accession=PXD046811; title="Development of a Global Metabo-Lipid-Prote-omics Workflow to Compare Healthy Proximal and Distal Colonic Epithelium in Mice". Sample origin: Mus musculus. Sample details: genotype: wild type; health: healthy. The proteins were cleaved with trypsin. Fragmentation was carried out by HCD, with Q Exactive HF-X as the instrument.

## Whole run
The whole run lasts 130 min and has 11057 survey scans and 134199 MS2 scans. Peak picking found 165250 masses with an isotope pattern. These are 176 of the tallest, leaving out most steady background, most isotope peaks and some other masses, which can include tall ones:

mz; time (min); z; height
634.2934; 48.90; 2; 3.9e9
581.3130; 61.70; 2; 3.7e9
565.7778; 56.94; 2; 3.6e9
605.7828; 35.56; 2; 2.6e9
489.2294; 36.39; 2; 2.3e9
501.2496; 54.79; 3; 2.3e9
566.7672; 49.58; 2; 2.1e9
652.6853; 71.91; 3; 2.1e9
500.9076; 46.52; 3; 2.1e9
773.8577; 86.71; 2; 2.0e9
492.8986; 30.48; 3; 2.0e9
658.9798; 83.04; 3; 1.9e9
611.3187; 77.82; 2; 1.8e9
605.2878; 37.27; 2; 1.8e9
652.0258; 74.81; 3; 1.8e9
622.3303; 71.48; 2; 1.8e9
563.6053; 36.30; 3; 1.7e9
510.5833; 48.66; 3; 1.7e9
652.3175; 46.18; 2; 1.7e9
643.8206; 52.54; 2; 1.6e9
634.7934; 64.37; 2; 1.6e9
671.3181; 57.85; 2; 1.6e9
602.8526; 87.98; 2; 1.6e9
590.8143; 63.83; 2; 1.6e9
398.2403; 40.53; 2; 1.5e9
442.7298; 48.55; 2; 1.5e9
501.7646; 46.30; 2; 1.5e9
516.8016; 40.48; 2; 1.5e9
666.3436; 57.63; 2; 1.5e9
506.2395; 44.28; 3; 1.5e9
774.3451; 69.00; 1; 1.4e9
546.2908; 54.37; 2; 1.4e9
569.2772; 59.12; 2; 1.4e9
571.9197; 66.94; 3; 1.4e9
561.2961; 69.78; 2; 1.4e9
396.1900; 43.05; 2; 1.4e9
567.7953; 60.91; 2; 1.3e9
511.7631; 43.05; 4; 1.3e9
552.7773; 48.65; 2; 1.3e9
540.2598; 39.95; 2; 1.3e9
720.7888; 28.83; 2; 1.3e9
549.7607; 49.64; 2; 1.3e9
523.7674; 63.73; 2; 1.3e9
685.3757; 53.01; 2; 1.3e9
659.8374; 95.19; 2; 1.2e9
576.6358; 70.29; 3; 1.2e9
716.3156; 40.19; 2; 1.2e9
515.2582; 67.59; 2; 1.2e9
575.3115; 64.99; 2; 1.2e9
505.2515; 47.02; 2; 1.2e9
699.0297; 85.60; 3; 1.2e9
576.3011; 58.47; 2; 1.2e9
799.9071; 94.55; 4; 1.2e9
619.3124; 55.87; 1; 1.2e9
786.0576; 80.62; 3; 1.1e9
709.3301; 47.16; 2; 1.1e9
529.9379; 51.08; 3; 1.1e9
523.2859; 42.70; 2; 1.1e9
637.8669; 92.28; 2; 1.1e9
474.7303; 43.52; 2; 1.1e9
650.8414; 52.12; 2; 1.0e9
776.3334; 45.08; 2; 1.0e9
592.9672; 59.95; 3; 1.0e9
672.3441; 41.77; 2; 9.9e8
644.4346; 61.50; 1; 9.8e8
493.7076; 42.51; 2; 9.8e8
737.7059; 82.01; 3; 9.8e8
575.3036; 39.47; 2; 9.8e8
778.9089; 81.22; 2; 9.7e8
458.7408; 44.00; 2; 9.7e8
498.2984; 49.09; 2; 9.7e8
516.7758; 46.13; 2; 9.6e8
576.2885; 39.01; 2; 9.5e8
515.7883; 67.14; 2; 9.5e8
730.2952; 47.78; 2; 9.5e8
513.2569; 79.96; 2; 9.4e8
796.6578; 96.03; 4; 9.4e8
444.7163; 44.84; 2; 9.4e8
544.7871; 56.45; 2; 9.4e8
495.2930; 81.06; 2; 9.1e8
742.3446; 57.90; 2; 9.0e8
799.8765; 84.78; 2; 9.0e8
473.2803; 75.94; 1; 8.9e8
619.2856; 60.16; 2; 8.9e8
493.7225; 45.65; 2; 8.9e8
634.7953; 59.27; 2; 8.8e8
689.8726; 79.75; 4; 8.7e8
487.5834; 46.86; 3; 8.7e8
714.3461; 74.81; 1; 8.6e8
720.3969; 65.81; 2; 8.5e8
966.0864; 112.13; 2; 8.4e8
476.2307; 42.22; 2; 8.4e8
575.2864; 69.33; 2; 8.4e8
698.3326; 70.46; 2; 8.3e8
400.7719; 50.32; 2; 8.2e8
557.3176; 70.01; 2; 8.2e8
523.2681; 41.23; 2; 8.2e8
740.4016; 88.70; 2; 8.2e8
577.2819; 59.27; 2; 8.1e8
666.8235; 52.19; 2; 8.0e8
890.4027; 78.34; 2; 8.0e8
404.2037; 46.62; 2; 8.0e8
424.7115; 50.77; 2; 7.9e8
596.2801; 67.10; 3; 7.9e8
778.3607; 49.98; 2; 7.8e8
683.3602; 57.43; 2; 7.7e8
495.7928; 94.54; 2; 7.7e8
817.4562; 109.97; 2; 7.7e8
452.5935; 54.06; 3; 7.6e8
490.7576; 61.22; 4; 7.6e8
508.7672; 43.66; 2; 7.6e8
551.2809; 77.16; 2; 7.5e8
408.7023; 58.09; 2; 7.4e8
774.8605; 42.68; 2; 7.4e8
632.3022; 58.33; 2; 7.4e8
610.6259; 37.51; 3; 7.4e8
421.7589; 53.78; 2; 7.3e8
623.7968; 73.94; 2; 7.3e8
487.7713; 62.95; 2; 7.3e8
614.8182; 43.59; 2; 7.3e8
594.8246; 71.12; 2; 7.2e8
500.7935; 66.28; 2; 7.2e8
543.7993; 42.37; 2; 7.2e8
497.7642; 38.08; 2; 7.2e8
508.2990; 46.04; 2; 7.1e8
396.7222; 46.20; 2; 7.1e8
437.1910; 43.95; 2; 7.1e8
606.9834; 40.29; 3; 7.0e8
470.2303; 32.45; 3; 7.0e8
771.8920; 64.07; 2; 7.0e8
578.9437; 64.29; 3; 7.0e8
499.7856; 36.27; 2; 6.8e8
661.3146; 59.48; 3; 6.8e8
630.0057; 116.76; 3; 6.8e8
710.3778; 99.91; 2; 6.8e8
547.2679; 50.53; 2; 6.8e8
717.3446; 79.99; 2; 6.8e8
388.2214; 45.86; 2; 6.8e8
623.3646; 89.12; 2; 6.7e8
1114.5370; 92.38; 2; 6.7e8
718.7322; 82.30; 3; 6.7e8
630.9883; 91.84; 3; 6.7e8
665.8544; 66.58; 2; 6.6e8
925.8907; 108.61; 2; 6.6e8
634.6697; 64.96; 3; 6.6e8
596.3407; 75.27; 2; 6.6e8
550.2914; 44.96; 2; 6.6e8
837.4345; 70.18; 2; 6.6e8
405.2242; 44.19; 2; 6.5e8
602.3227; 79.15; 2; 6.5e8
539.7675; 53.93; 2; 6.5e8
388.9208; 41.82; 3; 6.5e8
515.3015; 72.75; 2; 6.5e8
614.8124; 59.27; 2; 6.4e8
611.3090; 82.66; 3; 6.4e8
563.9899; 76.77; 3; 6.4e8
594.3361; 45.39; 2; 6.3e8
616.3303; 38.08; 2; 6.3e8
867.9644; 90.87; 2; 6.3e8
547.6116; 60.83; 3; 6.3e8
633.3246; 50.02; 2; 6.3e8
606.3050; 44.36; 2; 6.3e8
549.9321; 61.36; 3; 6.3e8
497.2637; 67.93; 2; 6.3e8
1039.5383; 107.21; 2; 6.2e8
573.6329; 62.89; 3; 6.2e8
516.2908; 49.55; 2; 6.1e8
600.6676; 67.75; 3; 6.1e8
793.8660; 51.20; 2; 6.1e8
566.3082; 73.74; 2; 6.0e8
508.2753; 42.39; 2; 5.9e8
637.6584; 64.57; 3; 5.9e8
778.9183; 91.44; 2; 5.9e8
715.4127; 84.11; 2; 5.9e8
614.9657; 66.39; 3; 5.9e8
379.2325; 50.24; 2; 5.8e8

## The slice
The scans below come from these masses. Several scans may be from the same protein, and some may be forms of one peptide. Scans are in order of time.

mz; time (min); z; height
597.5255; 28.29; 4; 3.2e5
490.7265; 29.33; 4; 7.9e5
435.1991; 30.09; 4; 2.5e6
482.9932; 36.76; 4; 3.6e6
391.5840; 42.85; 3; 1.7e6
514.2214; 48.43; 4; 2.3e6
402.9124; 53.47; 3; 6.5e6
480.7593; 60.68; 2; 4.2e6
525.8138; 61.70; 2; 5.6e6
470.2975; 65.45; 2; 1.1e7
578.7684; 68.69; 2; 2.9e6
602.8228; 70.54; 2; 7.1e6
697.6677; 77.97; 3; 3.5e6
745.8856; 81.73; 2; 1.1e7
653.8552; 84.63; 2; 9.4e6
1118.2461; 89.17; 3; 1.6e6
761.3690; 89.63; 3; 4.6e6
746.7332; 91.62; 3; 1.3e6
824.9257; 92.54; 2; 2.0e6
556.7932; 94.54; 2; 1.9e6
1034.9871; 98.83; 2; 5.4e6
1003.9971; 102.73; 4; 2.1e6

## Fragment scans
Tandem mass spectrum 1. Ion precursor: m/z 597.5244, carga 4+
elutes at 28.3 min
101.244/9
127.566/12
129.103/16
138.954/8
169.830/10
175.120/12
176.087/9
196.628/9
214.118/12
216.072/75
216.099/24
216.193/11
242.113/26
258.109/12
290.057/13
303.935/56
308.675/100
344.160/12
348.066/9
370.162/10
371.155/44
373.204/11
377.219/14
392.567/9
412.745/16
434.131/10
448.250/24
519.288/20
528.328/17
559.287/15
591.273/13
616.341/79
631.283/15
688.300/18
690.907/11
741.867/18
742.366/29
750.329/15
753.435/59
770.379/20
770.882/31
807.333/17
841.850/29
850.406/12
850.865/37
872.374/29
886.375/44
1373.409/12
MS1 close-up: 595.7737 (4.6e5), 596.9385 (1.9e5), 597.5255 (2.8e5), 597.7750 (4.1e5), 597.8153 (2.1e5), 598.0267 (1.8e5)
Candidates, best first:
1. RGGDTGSGC[Carbamidomethyl]GPGRPEGDSAPAATTR | highly likely
Annotated peaks:
b3-NH3²⁺ 127.566
y1 175.120
y6²⁺ 308.675
DSAP internal 371.155
y3 377.219
y4 448.250
y5 519.288
y6 616.341
b7 631.283
b8 688.300
y15²⁺ 741.867
y15²⁺+i 742.366
y16²⁺ 770.379
y16²⁺+i 770.882
b17²⁺ 807.333
b18-H2O²⁺ 841.850
y17²⁺ 850.406
b18²⁺ 850.865
b19²⁺ 886.375

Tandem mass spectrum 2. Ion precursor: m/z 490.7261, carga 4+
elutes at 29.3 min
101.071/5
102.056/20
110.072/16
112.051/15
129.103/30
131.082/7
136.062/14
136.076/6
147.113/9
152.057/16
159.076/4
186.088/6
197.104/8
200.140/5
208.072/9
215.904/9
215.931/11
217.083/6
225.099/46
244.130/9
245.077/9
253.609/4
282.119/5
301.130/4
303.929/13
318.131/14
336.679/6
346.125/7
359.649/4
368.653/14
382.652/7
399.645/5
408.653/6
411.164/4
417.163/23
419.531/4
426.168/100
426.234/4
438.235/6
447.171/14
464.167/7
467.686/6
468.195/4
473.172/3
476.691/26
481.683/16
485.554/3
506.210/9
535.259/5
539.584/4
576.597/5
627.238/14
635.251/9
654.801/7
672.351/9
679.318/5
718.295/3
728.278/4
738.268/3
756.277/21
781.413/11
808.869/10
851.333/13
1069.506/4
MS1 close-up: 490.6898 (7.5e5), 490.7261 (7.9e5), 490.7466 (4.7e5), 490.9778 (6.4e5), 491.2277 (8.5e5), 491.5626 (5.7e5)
Candidates, best first:
1. ASGQC[Carbamidomethyl]VC[Carbamidomethyl]KPGATGLHC[Carbamidomethyl]EK | highly likely
Annotated peaks:
Imm-Q 101.071
Imm-E 102.056
Imm-H 110.072
y1-H2O 129.103
a2 131.082
y1 147.113
b2 159.076
y10²⁺ 535.259
y14³⁺ 539.584
y12²⁺ 679.318
y14²⁺ 808.869
y10 1069.506

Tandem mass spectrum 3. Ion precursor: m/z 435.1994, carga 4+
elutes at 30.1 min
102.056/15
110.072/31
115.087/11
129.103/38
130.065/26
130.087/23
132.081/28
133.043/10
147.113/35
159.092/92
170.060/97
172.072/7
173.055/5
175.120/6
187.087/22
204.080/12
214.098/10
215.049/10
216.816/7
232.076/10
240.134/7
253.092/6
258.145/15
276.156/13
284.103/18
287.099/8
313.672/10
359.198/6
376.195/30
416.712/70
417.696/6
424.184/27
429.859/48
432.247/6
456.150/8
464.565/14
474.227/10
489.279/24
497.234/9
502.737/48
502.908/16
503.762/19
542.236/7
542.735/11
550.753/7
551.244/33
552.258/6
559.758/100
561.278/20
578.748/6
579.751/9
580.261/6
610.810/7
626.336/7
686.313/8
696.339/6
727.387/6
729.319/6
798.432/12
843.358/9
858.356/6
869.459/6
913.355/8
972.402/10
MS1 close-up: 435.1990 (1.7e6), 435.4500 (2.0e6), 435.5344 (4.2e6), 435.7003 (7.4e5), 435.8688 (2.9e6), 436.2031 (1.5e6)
Candidates, best first:
1. AC[Carbamidomethyl]DGNVDHAATHISNR | almost certain
Annotated peaks:
Imm-H 110.072
Imm-C(cam) 133.043
y1 175.120
a2 204.080
b2 232.076
y5²⁺ 313.672
y3 376.195
y13³⁺ 464.565
y4 489.279
y14³⁺ 502.908
y9²⁺ 503.762
y10²⁺ 561.278
y11²⁺ 610.810
y5 626.336
y13²⁺ 696.339
y6 727.387
y7 798.432
y8 869.459

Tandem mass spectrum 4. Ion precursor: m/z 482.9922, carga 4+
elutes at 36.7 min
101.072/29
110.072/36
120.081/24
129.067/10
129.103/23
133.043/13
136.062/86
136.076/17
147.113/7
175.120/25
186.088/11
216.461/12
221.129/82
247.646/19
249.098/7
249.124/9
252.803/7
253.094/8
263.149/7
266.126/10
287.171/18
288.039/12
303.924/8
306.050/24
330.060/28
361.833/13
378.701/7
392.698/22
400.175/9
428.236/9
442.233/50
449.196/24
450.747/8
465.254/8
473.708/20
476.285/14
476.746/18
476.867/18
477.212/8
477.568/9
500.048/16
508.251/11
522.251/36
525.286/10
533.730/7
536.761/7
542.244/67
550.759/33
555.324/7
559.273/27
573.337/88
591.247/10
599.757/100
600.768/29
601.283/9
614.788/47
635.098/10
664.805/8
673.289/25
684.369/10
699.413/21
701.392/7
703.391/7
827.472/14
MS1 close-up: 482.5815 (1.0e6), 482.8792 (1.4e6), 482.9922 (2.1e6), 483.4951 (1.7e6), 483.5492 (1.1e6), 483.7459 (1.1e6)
Candidates, best first:
1. RRPDC[Carbamidomethyl]VVC[Carbamidomethyl]GQQPTVTR | highly likely
Annotated peaks:
Imm-Q 101.072
Imm-C(cam) 133.043
y1 175.120
b4²⁺ 263.149
y5²⁺ 287.171
b6²⁺ 392.698
b7²⁺ 442.233
y4 476.285
b8²⁺ 522.251
b4 525.286
b9-NH3²⁺ 542.244
b9²⁺ 550.759
y5-H2O 555.324
y5 573.337
b10²⁺ 614.788
y6-NH3 684.369
y6 701.392

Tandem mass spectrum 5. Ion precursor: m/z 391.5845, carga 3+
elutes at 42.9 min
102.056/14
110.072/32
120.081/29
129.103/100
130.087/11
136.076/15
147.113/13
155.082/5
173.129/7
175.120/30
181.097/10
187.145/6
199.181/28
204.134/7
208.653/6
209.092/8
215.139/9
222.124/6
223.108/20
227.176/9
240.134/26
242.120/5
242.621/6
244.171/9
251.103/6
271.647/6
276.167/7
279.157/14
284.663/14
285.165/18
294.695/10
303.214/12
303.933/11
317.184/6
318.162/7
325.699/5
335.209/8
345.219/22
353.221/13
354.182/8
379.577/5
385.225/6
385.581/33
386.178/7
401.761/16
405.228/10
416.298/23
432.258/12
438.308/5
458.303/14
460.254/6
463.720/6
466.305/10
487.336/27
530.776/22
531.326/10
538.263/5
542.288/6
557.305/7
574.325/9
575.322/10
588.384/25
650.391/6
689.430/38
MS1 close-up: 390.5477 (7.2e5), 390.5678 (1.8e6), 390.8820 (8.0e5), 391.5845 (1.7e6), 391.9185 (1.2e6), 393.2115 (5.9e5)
Candidates, best first:
1. EKLITTALKR | almost certain
Annotated peaks:
a1 102.056
y1 175.120
y3²⁺ 208.653
b2-H2O 240.134
y4²⁺ 244.171
y5²⁺ 294.695
y2 303.214
y6²⁺ 345.219
b3-H2O 353.221
prec-H2O³⁺ 385.581
y7²⁺ 401.761
y3 416.298
y8²⁺ 458.303
b4-H2O 466.305
y4 487.336
y5 588.384
y6 689.430

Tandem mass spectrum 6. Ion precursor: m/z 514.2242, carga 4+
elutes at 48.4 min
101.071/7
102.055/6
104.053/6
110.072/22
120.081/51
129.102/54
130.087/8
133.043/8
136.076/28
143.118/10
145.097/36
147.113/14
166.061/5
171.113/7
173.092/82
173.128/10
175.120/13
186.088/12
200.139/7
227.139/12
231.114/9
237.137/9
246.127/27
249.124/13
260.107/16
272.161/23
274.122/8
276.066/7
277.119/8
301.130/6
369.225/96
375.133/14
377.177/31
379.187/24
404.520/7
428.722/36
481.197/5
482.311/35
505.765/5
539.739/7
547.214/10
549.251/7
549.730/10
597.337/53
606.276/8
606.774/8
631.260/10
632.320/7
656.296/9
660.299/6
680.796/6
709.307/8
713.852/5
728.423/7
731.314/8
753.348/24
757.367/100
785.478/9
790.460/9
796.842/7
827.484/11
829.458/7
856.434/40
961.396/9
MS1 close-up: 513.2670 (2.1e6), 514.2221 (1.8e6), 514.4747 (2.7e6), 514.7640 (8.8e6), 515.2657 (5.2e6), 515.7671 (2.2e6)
Candidates, best first:
1. FEGQMTVYHHDGGPC[Carbamidomethyl]YR | almost certain
Annotated peaks:
Imm-Q 101.071
Imm-E 102.055
Imm-M 104.053
Imm-H 110.072
Imm-F 120.081
Imm-C(cam) 133.043
Imm-Y 136.076
y1 175.120
a2 249.124
b2 277.119
y8²⁺ 481.197
y9²⁺ 549.730
b10-H2O²⁺ 606.774
y10²⁺ 631.260
y11²⁺ 680.796
y6 709.307
y12²⁺ 731.314
y13²⁺ 796.842
y8 961.396
Probable second peptide in the scan: TAVC[Carbamidomethyl]DIPPR (2+), giving b2 173.092, b3 272.161, y3 369.225, y4 482.311, b5 547.214, y5 597.337, b6 660.299, y6 757.367, y7 856.434

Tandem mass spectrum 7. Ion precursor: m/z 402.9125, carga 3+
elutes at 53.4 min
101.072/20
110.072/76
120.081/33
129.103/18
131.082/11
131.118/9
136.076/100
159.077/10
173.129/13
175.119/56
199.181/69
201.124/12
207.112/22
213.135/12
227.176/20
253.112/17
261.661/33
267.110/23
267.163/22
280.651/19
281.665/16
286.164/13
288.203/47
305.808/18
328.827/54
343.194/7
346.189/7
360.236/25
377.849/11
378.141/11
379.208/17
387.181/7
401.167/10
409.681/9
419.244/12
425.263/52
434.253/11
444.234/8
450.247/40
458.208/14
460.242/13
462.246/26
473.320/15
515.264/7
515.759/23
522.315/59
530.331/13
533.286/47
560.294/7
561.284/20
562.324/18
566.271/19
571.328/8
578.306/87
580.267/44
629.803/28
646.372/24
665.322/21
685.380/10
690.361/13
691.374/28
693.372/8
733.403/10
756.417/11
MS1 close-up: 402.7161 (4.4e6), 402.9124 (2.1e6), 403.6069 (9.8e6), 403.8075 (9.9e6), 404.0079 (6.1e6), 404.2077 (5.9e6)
Candidates, best first:
1. KYLESLIGKR | highly likely
Annotated peaks:
Imm-Y 136.076
y1 175.119
y3 360.236
y4 473.320
Probable second peptide in the scan: HEEHERPPFVAYPHLR (5+), giving b2 267.110, y2 288.203, y3 425.263, y4 522.315, y5 685.380, y6 756.417

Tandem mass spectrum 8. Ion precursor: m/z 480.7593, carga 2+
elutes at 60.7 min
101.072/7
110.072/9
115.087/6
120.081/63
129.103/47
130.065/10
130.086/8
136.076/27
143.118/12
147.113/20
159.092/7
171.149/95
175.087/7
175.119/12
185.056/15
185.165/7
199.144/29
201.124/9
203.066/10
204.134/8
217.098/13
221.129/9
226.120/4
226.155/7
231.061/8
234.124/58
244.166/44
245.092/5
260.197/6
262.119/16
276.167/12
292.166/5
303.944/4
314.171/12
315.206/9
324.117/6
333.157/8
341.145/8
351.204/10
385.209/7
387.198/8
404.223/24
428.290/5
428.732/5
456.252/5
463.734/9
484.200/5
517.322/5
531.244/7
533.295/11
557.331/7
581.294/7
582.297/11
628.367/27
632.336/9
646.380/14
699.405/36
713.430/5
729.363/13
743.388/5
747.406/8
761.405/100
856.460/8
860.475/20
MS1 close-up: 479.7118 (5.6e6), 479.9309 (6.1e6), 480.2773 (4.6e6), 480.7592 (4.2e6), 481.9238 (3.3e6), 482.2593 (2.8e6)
Candidates, best first:
1. NFAAELAPK | highly likely
Annotated peaks:
Imm-F 120.081
y1-H2O 129.103
y1-NH3 130.086
y1 147.113
y2-H2O 226.155
a2 234.124
y2 244.166
b2-NH3 245.092
b2 262.119
AEL internal 314.171
y3 315.206
b3 333.157
AAEL internal 385.209
y4 428.290
y5 557.331
y6 628.367
y7 699.405

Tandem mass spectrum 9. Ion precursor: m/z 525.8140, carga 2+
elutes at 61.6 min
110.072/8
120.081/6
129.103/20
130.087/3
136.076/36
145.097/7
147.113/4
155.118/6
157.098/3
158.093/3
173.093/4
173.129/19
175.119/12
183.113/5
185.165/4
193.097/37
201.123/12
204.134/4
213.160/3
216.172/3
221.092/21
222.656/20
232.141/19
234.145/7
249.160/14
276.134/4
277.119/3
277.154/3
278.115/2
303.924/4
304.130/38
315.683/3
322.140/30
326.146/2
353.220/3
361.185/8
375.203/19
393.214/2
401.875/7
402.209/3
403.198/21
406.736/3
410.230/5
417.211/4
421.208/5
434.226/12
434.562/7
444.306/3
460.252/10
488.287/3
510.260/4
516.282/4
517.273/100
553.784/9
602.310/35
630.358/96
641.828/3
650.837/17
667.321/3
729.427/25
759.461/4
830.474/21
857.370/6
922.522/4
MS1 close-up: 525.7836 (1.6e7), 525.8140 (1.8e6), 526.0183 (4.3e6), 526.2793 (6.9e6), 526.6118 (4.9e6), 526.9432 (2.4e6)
Candidates, best first:
1. KYLESLIGK | highly likely
2. YKITDIIGK | less likely
The fragments do not clearly separate these candidates.
Annotated peaks, taking the likeliest candidate:
y1-H2O 129.103
y1-NH3 130.087
Imm-Y 136.076
y1 147.113
y2 204.134
b4-H2O 516.282
b4-NH3 517.273
y7 759.461
b7-NH3 830.474
y8 922.522
Probable second peptide in the scan: GYTVLGVEGR (2+), giving y1 175.119, b2 221.092, y2 232.141, b3 322.140, y3 361.185, b4 421.208, y4 460.252, y6 630.358, y7 729.427

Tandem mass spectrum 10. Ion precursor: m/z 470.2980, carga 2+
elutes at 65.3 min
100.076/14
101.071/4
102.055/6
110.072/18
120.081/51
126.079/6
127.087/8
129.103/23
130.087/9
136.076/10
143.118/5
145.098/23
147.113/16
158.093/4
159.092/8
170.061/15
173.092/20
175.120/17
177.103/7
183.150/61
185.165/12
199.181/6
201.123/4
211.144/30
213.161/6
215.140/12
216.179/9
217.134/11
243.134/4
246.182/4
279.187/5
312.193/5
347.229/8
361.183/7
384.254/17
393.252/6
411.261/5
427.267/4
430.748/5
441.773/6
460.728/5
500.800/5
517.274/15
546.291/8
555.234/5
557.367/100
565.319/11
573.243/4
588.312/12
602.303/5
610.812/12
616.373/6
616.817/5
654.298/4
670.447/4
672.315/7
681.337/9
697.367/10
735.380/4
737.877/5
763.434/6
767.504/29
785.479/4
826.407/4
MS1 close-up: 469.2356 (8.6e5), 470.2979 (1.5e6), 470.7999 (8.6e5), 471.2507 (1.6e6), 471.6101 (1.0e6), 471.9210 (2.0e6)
Candidates, best first:
1. ATPIPITVK | almost certain
Annotated peaks:
y1-H2O 129.103
y1-NH3 130.087
a2 145.098
y1 147.113
b2 173.092
y2 246.182
y5²⁺ 279.187
TPI internal 312.193
y3 347.229
y7²⁺ 384.254
PITV internal 411.261
y5 557.367
y6 670.447
y7 767.504

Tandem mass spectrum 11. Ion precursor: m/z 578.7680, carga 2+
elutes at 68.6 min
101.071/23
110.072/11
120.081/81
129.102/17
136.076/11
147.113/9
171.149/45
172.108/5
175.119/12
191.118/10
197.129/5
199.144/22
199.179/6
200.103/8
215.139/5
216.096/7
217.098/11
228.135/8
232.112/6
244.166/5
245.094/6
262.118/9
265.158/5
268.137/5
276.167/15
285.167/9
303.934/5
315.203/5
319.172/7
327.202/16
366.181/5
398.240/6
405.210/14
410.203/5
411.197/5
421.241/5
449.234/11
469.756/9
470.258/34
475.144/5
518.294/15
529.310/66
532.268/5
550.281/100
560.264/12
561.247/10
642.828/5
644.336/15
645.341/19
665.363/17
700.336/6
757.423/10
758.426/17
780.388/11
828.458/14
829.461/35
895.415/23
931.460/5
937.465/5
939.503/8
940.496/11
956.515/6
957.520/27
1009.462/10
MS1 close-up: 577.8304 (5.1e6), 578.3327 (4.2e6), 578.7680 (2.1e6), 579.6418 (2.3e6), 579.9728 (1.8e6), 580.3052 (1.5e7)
Candidates, best first:
1. FNDDFIETR | almost certain
Annotated peaks:
Imm-F 120.081
y1 175.119
b2-NH3 245.094
b2 262.118
y2 276.167
y3 405.210
b4-NH3 475.144
y4 518.294
y5 665.363
y6 780.388
y7 895.415
y8 1009.462
Probable second peptide in the scan: VVQALDPLGSR (2+), giving b2 199.144, y3 319.172, b3 327.202, b4 398.240, y5 529.310, y6 644.336, y7 757.423, y8 828.458, y9 956.515

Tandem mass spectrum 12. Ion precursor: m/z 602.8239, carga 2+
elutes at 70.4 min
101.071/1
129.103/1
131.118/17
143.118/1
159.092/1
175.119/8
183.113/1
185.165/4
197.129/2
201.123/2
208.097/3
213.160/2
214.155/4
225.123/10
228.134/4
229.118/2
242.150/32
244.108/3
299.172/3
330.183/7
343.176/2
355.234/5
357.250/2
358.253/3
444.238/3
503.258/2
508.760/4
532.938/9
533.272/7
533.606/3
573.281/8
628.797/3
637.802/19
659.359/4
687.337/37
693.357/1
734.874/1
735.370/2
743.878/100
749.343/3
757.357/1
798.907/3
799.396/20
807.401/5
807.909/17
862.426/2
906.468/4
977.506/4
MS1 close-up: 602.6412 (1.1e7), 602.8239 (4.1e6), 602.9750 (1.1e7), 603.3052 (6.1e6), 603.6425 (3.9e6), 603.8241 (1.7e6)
Candidates, best first:
1. GAVAVNEEFLR | highly likely
Annotated peaks:
a2 101.071
y1 175.119
b3 228.134
b4 299.172
y5 693.357
y6 807.401
y7 906.468
y8 977.506

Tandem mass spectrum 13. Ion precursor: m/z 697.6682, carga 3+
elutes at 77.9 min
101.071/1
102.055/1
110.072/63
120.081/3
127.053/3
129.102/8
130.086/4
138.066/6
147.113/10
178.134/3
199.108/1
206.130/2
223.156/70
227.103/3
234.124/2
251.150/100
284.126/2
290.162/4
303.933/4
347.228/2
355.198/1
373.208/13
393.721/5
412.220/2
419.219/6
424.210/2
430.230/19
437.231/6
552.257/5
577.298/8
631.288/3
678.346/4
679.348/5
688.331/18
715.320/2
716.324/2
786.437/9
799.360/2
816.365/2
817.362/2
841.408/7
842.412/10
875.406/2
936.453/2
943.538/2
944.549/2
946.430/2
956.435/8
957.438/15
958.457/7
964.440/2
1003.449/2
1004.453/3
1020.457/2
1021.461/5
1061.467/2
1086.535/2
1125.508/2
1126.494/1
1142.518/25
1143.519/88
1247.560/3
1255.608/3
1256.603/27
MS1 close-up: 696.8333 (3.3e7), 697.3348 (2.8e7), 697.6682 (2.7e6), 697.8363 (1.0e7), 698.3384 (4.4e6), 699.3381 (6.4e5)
Candidates, best first:
1. LDDRMPFEGAGDPDQVSLK picked at isotope +1 | highly likely
Annotated peaks:
Imm-Q 101.071
Imm-E 102.055
Imm-F 120.081
y1-H2O 129.102
y1-NH3 130.086
y1 147.113
y3 347.228
y7²⁺ 393.721
b5 631.288
y7 786.437
b7 875.406
b8 1004.453
b9 1061.467
y11 1086.535

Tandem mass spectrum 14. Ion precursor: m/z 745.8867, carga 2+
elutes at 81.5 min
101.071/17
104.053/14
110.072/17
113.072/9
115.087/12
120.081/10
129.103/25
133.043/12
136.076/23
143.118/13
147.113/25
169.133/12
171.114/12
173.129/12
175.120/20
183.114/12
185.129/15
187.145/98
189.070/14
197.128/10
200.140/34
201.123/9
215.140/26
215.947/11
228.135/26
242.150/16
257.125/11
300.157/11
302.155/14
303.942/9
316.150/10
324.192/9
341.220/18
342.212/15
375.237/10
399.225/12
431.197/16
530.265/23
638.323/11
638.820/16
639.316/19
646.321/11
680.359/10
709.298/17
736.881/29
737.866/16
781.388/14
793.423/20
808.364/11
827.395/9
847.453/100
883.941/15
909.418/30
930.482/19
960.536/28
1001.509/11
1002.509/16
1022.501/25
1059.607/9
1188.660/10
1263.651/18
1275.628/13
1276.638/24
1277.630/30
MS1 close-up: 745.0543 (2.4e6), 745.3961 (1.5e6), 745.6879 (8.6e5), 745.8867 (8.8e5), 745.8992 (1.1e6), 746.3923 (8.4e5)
Candidates, best first:
1. QVLQLTVC[Carbamidomethyl]EC[Carbamidomethyl]LK | almost certain
Annotated peaks:
a1 101.071
y1-H2O 129.103
Imm-C(cam) 133.043
y1 147.113
a2 200.140
b2 228.135
b3-NH3 324.192
b3 341.220
y5 709.298
prec-H2O²⁺ 736.881
y6 808.364
y7 909.418
y8 1022.501
y10 1263.651
Probable second peptide in the scan: MGLEVIPVTSTTNK (2+), giving b2 189.070, b3 302.155, b4 431.197, b5 530.265, y8 847.453, y9 960.536, y10 1059.607

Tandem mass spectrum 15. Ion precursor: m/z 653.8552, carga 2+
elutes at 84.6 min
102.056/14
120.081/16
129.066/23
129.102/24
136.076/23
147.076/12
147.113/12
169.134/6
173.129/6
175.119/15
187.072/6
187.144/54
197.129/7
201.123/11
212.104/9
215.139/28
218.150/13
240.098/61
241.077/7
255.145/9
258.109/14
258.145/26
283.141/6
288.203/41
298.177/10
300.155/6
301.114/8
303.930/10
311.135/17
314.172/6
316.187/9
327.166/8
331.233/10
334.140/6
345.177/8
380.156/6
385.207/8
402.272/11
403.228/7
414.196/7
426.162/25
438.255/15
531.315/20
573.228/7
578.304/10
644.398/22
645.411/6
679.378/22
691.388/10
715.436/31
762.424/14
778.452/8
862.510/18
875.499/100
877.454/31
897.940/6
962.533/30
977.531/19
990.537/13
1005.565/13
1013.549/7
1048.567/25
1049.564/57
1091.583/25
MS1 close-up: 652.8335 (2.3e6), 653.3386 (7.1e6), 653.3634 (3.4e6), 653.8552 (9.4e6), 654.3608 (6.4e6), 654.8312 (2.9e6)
Candidates, best first:
1. SGLSSPVYIDLR | almost certain
Annotated peaks:
Imm-Y 136.076
y1 175.119
b3 258.145
y2 288.203
b4-H2O 327.166
b4 345.177
LSSP internal 385.207
y3 403.228
b5-H2O 414.196
y7²⁺ 438.255
y5 679.378
y6 778.452
y7 875.499
y8 962.533
y9 1049.564
Probable second peptide in the scan: EQADFAIEALAK (2+), giving y1 147.113, y2 218.150, b2 258.109, y3 331.233, y4 402.272, y5 531.315, y6 644.398, y7 715.436, y8 862.510, y9 977.531, y10 1048.567

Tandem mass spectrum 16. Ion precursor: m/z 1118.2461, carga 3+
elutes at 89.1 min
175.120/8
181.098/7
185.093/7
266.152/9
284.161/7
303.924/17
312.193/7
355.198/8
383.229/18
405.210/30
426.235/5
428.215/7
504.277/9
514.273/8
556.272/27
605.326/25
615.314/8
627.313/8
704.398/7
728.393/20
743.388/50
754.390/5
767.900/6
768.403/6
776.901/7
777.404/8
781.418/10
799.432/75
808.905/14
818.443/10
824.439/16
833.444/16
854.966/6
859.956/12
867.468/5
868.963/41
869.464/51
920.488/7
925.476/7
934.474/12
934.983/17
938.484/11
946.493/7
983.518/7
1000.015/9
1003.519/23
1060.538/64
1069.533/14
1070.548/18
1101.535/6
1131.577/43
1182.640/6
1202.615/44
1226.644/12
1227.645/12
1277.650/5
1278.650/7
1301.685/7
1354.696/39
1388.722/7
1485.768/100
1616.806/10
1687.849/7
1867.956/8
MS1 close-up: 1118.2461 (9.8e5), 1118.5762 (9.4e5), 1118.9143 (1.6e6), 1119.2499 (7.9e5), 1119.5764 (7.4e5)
Candidates, best first:
1. ERESILAPSSGVQPTLAMPSVAAGGQNVTVTER | almost certain
Annotated peaks:
y1 175.120
PS internal 185.093
PSV-H2O internal 266.152
PSV internal 284.161
PTL internal 312.193
PSVA internal 355.198
PTLA internal 383.229
y3 405.210
VQPT internal 426.235
PSSGV internal 428.215
y4 504.277
PTLAM internal 514.273
PSSGVQ internal 556.272
y5 605.326
b5 615.314
y6 704.398
b6 728.393
y15²⁺ 743.388
b15-H2O²⁺ 767.900
b15-H2O²⁺+i 768.403
b15²⁺ 776.901
b15²⁺+i 777.404
b7-H2O 781.418
b7 799.432
y16²⁺ 808.905
y7 818.443
b16-H2O²⁺ 824.439
b16²⁺ 833.444
b17-H2O²⁺ 859.956
b17²⁺ 868.963
b17²⁺+i 869.464
b18-H2O²⁺ 925.476
b18²⁺ 934.474
b18²⁺+i 934.983
y8 946.493
b9 983.518
y20²⁺ 1000.015
y9 1003.519
y10 1060.538
b10 1070.548
y11 1131.577
y12 1202.615
b12 1226.644
b12+i 1227.645
y26²⁺ 1277.650
y13 1301.685
b13 1354.696
y14 1388.722
y15 1485.768
y16 1616.806
y17 1687.849
b18 1867.956

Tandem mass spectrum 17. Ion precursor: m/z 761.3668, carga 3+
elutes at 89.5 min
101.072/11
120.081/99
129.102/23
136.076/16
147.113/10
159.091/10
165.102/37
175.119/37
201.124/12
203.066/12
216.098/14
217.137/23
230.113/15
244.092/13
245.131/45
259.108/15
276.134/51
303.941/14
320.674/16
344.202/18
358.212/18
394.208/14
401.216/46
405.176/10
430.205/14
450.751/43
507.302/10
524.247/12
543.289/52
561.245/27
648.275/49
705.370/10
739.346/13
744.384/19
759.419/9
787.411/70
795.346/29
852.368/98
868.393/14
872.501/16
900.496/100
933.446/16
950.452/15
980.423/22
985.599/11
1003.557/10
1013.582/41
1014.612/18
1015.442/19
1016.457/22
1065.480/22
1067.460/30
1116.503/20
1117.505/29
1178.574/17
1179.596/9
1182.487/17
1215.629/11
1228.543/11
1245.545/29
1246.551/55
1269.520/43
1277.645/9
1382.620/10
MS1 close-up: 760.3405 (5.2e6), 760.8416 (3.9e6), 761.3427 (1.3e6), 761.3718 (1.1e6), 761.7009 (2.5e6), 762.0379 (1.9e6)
Candidates, best first:
1. GRSEIPFLISDSQGFSC[Carbamidomethyl]PER | almost certain
Annotated peaks:
Imm-Q 101.072
Imm-F 120.081
y1 175.119
IS internal 201.124
SD internal 203.066
SQ internal 216.098
PF internal 245.131
b6²⁺ 320.674
IPF internal 358.212
b7²⁺ 394.208
y3 401.216
b4 430.205
b8²⁺ 450.751
b5 543.289
y4 561.245
y5 648.275
y13-H2O²⁺ 739.346
b14²⁺ 744.384
a7 759.419
b7 787.411
y6 795.346
y7 852.368
a8 872.501
b8 900.496
y8 980.423
b9 1013.582
y9 1067.460
y10 1182.487
b11 1215.629
y11 1269.520

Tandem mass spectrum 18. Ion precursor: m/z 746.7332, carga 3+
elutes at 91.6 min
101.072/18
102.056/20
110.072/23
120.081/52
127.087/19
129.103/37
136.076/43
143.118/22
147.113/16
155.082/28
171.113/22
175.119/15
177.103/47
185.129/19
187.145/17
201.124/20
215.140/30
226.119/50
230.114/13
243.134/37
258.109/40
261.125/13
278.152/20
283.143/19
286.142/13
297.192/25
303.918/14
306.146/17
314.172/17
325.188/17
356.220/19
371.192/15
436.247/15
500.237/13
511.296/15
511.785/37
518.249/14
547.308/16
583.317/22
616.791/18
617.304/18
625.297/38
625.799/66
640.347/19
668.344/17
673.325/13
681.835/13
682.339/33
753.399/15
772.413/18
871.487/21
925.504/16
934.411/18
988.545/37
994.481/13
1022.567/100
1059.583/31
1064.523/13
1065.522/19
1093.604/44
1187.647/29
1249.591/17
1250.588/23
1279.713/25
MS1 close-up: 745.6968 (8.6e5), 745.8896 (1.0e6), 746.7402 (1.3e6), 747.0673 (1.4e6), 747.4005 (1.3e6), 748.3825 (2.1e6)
Candidates, best first:
1. SSTLEVQTLSVAPTALENLHK | highly likely
Annotated peaks:
Imm-Q 101.072
Imm-E 102.056
Imm-H 110.072
y1-H2O 129.103
y1 147.113
b3-H2O 258.109
ALE internal 314.172
b4-H2O 371.192
b5-H2O 500.237
y4 511.296
y9²⁺ 511.785
b5 518.249
y10²⁺ 547.308
b6 617.304
y5 640.347
y8 925.504
y9 1022.567
y10 1093.604
y12 1279.713

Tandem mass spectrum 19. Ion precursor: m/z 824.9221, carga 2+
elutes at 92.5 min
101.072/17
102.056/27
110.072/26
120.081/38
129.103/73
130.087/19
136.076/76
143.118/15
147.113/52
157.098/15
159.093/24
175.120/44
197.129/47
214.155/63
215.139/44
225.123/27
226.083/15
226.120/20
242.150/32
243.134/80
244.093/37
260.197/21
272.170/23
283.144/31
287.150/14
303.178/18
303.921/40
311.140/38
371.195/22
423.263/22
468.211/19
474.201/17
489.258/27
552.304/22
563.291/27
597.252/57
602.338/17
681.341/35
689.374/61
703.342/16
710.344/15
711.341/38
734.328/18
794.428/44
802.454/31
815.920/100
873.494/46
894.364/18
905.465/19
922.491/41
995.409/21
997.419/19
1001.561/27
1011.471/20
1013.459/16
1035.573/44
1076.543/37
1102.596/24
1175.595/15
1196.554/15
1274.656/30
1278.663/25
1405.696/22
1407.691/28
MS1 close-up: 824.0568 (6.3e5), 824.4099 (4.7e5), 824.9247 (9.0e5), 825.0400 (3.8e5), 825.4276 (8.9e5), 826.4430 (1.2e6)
Candidates, best first:
1. QLENELQLEEYLK | highly likely
Annotated peaks:
a1 101.072
Imm-E 102.056
y1-H2O 129.103
y1-NH3 130.087
Imm-Y 136.076
y1 147.113
a2 214.155
b2-NH3 225.123
b2 242.150
y2 260.197
b3 371.195
y3 423.263
b4-NH3 468.211
y4 552.304
b5-NH3 597.252
y5 681.341
b6-NH3 710.344
y6 794.428
prec-H2O²⁺ 815.920
y7-NH3 905.465
y7 922.491
y8 1035.573
y10 1278.663
y11 1407.691

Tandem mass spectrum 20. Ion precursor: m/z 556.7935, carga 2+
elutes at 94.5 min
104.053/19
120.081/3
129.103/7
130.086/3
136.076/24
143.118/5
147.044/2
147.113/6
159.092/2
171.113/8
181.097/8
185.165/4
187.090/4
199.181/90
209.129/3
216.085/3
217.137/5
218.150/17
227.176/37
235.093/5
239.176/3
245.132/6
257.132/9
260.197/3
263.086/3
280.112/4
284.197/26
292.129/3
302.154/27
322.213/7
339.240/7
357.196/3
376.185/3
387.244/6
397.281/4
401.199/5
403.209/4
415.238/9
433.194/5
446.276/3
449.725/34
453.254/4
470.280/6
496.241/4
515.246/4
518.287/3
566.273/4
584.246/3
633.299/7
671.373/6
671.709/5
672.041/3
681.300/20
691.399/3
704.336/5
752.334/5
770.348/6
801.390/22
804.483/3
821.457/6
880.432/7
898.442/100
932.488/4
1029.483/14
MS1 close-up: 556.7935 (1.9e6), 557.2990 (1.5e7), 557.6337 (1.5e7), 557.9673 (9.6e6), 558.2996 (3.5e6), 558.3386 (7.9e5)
Candidates, best first:
1. YQDFLWLK | highly likely
Annotated peaks:
Imm-F 120.081
y1-H2O 129.103
y1-NH3 130.086
Imm-Y 136.076
y1 147.113
Imm-W 159.092
y2 260.197
b2 292.129
y3 446.276
y6 821.457
y7-NH3 932.488
Probable second peptide in the scan: LILGLMMPPAHYDAK (3+), giving y2 218.150, b2 227.176, b4 397.281, y4 496.241, y5 633.299, y6 704.336, y7 801.390, y8 898.442, y9 1029.483

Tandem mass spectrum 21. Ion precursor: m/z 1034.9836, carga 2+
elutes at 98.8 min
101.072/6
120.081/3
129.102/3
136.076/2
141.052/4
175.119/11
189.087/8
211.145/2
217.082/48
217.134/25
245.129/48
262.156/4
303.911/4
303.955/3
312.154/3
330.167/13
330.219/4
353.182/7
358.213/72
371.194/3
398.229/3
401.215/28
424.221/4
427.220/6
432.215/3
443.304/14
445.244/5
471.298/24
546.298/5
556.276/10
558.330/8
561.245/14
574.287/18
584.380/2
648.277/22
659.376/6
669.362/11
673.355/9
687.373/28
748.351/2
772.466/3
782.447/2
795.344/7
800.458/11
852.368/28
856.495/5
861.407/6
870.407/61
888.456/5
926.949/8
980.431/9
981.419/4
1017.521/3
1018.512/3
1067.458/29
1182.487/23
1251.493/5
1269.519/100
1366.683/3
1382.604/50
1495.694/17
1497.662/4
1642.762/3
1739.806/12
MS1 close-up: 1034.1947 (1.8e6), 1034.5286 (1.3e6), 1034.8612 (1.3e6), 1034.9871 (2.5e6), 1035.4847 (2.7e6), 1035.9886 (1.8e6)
Compared with scan 17, the neutral mass is about 213.13 Da lighter. Shared peaks include that scan's y4, y5, y6, y7, y8, y9, y10 and y11. Moved by the same mass: that scan's b4 to 217.082 (b2 here), b5 to 330.167 (b3 here), b7 to 574.287 (b5 here), b8 to 687.373 (b6 here), b9 to 800.458 (b7 here).
Candidates, best first:
1. SEIPFLISDSQGFSC[Carbamidomethyl]PER | almost certain
Annotated peaks:
Imm-Q 101.072
Imm-F 120.081
y1 175.119
a2 189.087
IP internal 211.145
b2 217.082
PF-CO internal 217.134
PF internal 245.129
b3-H2O 312.154
b3 330.167
IPF internal 358.213
y3 401.215
b4 427.220
IPFL internal 471.298
b5-H2O 556.276
PFLIS internal 558.330
y4 561.245
b5 574.287
y5 648.277
a6 659.376
b6-H2O 669.362
PFLISD internal 673.355
b6 687.373
y13²⁺ 748.351
a7 772.466
b7-H2O 782.447
y6 795.344
b7 800.458
y7 852.368
y15-H2O²⁺ 861.407
y15²⁺ 870.407
y16²⁺ 926.949
y8 980.431
y9 1067.458
y10 1182.487
y11 1269.519
y12 1382.604
y13 1495.694
y14 1642.762
y15 1739.806

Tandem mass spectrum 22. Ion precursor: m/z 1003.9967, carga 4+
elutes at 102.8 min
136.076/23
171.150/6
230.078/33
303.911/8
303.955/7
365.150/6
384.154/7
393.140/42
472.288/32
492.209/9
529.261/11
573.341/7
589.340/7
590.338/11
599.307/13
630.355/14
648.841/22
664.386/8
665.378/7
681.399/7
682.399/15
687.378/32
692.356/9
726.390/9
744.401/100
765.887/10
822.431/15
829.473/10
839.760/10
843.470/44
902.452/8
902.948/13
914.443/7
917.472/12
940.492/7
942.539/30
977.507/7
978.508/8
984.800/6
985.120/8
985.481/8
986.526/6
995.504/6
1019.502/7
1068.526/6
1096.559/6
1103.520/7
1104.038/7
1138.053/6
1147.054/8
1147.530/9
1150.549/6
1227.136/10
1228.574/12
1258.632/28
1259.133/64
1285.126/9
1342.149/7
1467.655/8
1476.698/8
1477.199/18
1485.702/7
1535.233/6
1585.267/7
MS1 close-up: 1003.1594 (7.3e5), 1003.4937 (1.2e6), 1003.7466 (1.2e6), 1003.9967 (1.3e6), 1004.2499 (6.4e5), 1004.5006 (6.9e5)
Candidates, best first:
1. RLGKPEDC[Carbamidomethyl]AGIVSFLC[Carbamidomethyl]SEDASYINGETVVVGGGTPSRL picked at isotope +2 | more likely than not
2. RLGKPEDC[Carbamidomethyl]AGIVSFLC[Carbamidomethyl]SEDASYIN[Deamidated]GETVVVGGGTPSRL picked at isotope +1 | less likely
The 1 Da shift has two readings: isotope or deamidation.
Annotated peaks, taking the likeliest candidate:
Imm-Y 136.076
y4 472.288
y5 573.341
b11²⁺ 599.307
y6 630.355
b12²⁺ 648.841
b6-NH3 664.386
b6 681.399
b6+i 682.399
y7 687.378
b13²⁺ 692.356
y8-H2O 726.390
y8 744.401
b14²⁺ 765.887
b15²⁺ 822.431
y9 843.470
b16²⁺ 902.452
b16²⁺+i 902.948
y10 942.539
b20²⁺ 1103.520
b21²⁺ 1147.054
b22²⁺ 1228.574
b23²⁺ 1285.126
b24²⁺ 1342.149
b27-H2O²⁺ 1476.698
b27-NH3²⁺ 1477.199
b27²⁺ 1485.702
b28²⁺ 1535.233

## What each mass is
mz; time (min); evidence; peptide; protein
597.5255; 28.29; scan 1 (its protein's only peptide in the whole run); RGGDTGSGC[Carbamidomethyl]GPGRPEGDSAPAATTR; Vcf1 (rests on one peptide)
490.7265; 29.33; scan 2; ASGQC[Carbamidomethyl]VC[Carbamidomethyl]KPGATGLHC[Carbamidomethyl]EK; Lama1
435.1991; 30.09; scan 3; AC[Carbamidomethyl]DGNVDHAATHISNR; Nub1
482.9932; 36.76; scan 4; RRPDC[Carbamidomethyl]VVC[Carbamidomethyl]GQQPTVTR; Mocs3
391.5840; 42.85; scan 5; EKLITTALKR; Dhrs4
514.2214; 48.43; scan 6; FEGQMTVYHHDGGPC[Carbamidomethyl]YR; Mocs3
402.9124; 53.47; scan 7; KYLESLIGKR; Vip
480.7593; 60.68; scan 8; NFAAELAPK; Dhrs4
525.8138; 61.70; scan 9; KYLESLIGK; Vip
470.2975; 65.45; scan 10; ATPIPITVK; Dsg2
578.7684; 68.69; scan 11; FNDDFIETR; Snx7
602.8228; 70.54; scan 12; GAVAVNEEFLR; Dsg2
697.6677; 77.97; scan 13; LDDRMPFEGAGDPDQVSLK picked at isotope +1; Vip
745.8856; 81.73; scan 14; QVLQLTVC[Carbamidomethyl]EC[Carbamidomethyl]LK; Dsg2
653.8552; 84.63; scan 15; SGLSSPVYIDLR; Umps
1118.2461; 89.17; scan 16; ERESILAPSSGVQPTLAMPSVAAGGQNVTVTER; Dsg2
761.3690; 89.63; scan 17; GRSEIPFLISDSQGFSC[Carbamidomethyl]PER; Dsg2
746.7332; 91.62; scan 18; SSTLEVQTLSVAPTALENLHK; Gsdma
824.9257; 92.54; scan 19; QLENELQLEEYLK; Dtna
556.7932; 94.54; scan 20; YQDFLWLK; Snx7
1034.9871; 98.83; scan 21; SEIPFLISDSQGFSC[Carbamidomethyl]PER; Dsg2
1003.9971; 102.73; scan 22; RLGKPEDC[Carbamidomethyl]AGIVSFLC[Carbamidomethyl]SEDASYINGETVVVGGGTPSRL picked at isotope +2 (uncertain); Dhrs4

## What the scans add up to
- Scans 4 and 6: 2 peptides of Adenylyltransferase and sulfurtransferase MOCS3 (Mocs3, A2BDX3). These scans cover residues 208-224 and 293-308 of its 460 residues.
- Scans 5, 8 and 22: 3 peptides of Dehydrogenase/reductase SDR family member 4 (Dhrs4, Q99LB2). These scans cover residues 98-107, 196-204 and 242-279 of its 279 residues.
- Scans 7, 9 and 13: 3 peptides of VIP peptides (Vip, P32648). These scans cover residues 37-55 and 101-110 of its 170 residues.
- Scans 10, 12, 14, 16, 17 and 21: 6 peptides of Desmoglein-2 (Dsg2, O55111). These scans cover residues 375-383, 569-600, 767-777 and 1021-1053 of its 1122 residues.
- Scans 11 and 20: 2 peptides of Sorting nexin-7 (Snx7, Q9CY18). These scans cover residues 74-81 and 109-117 of its 387 residues.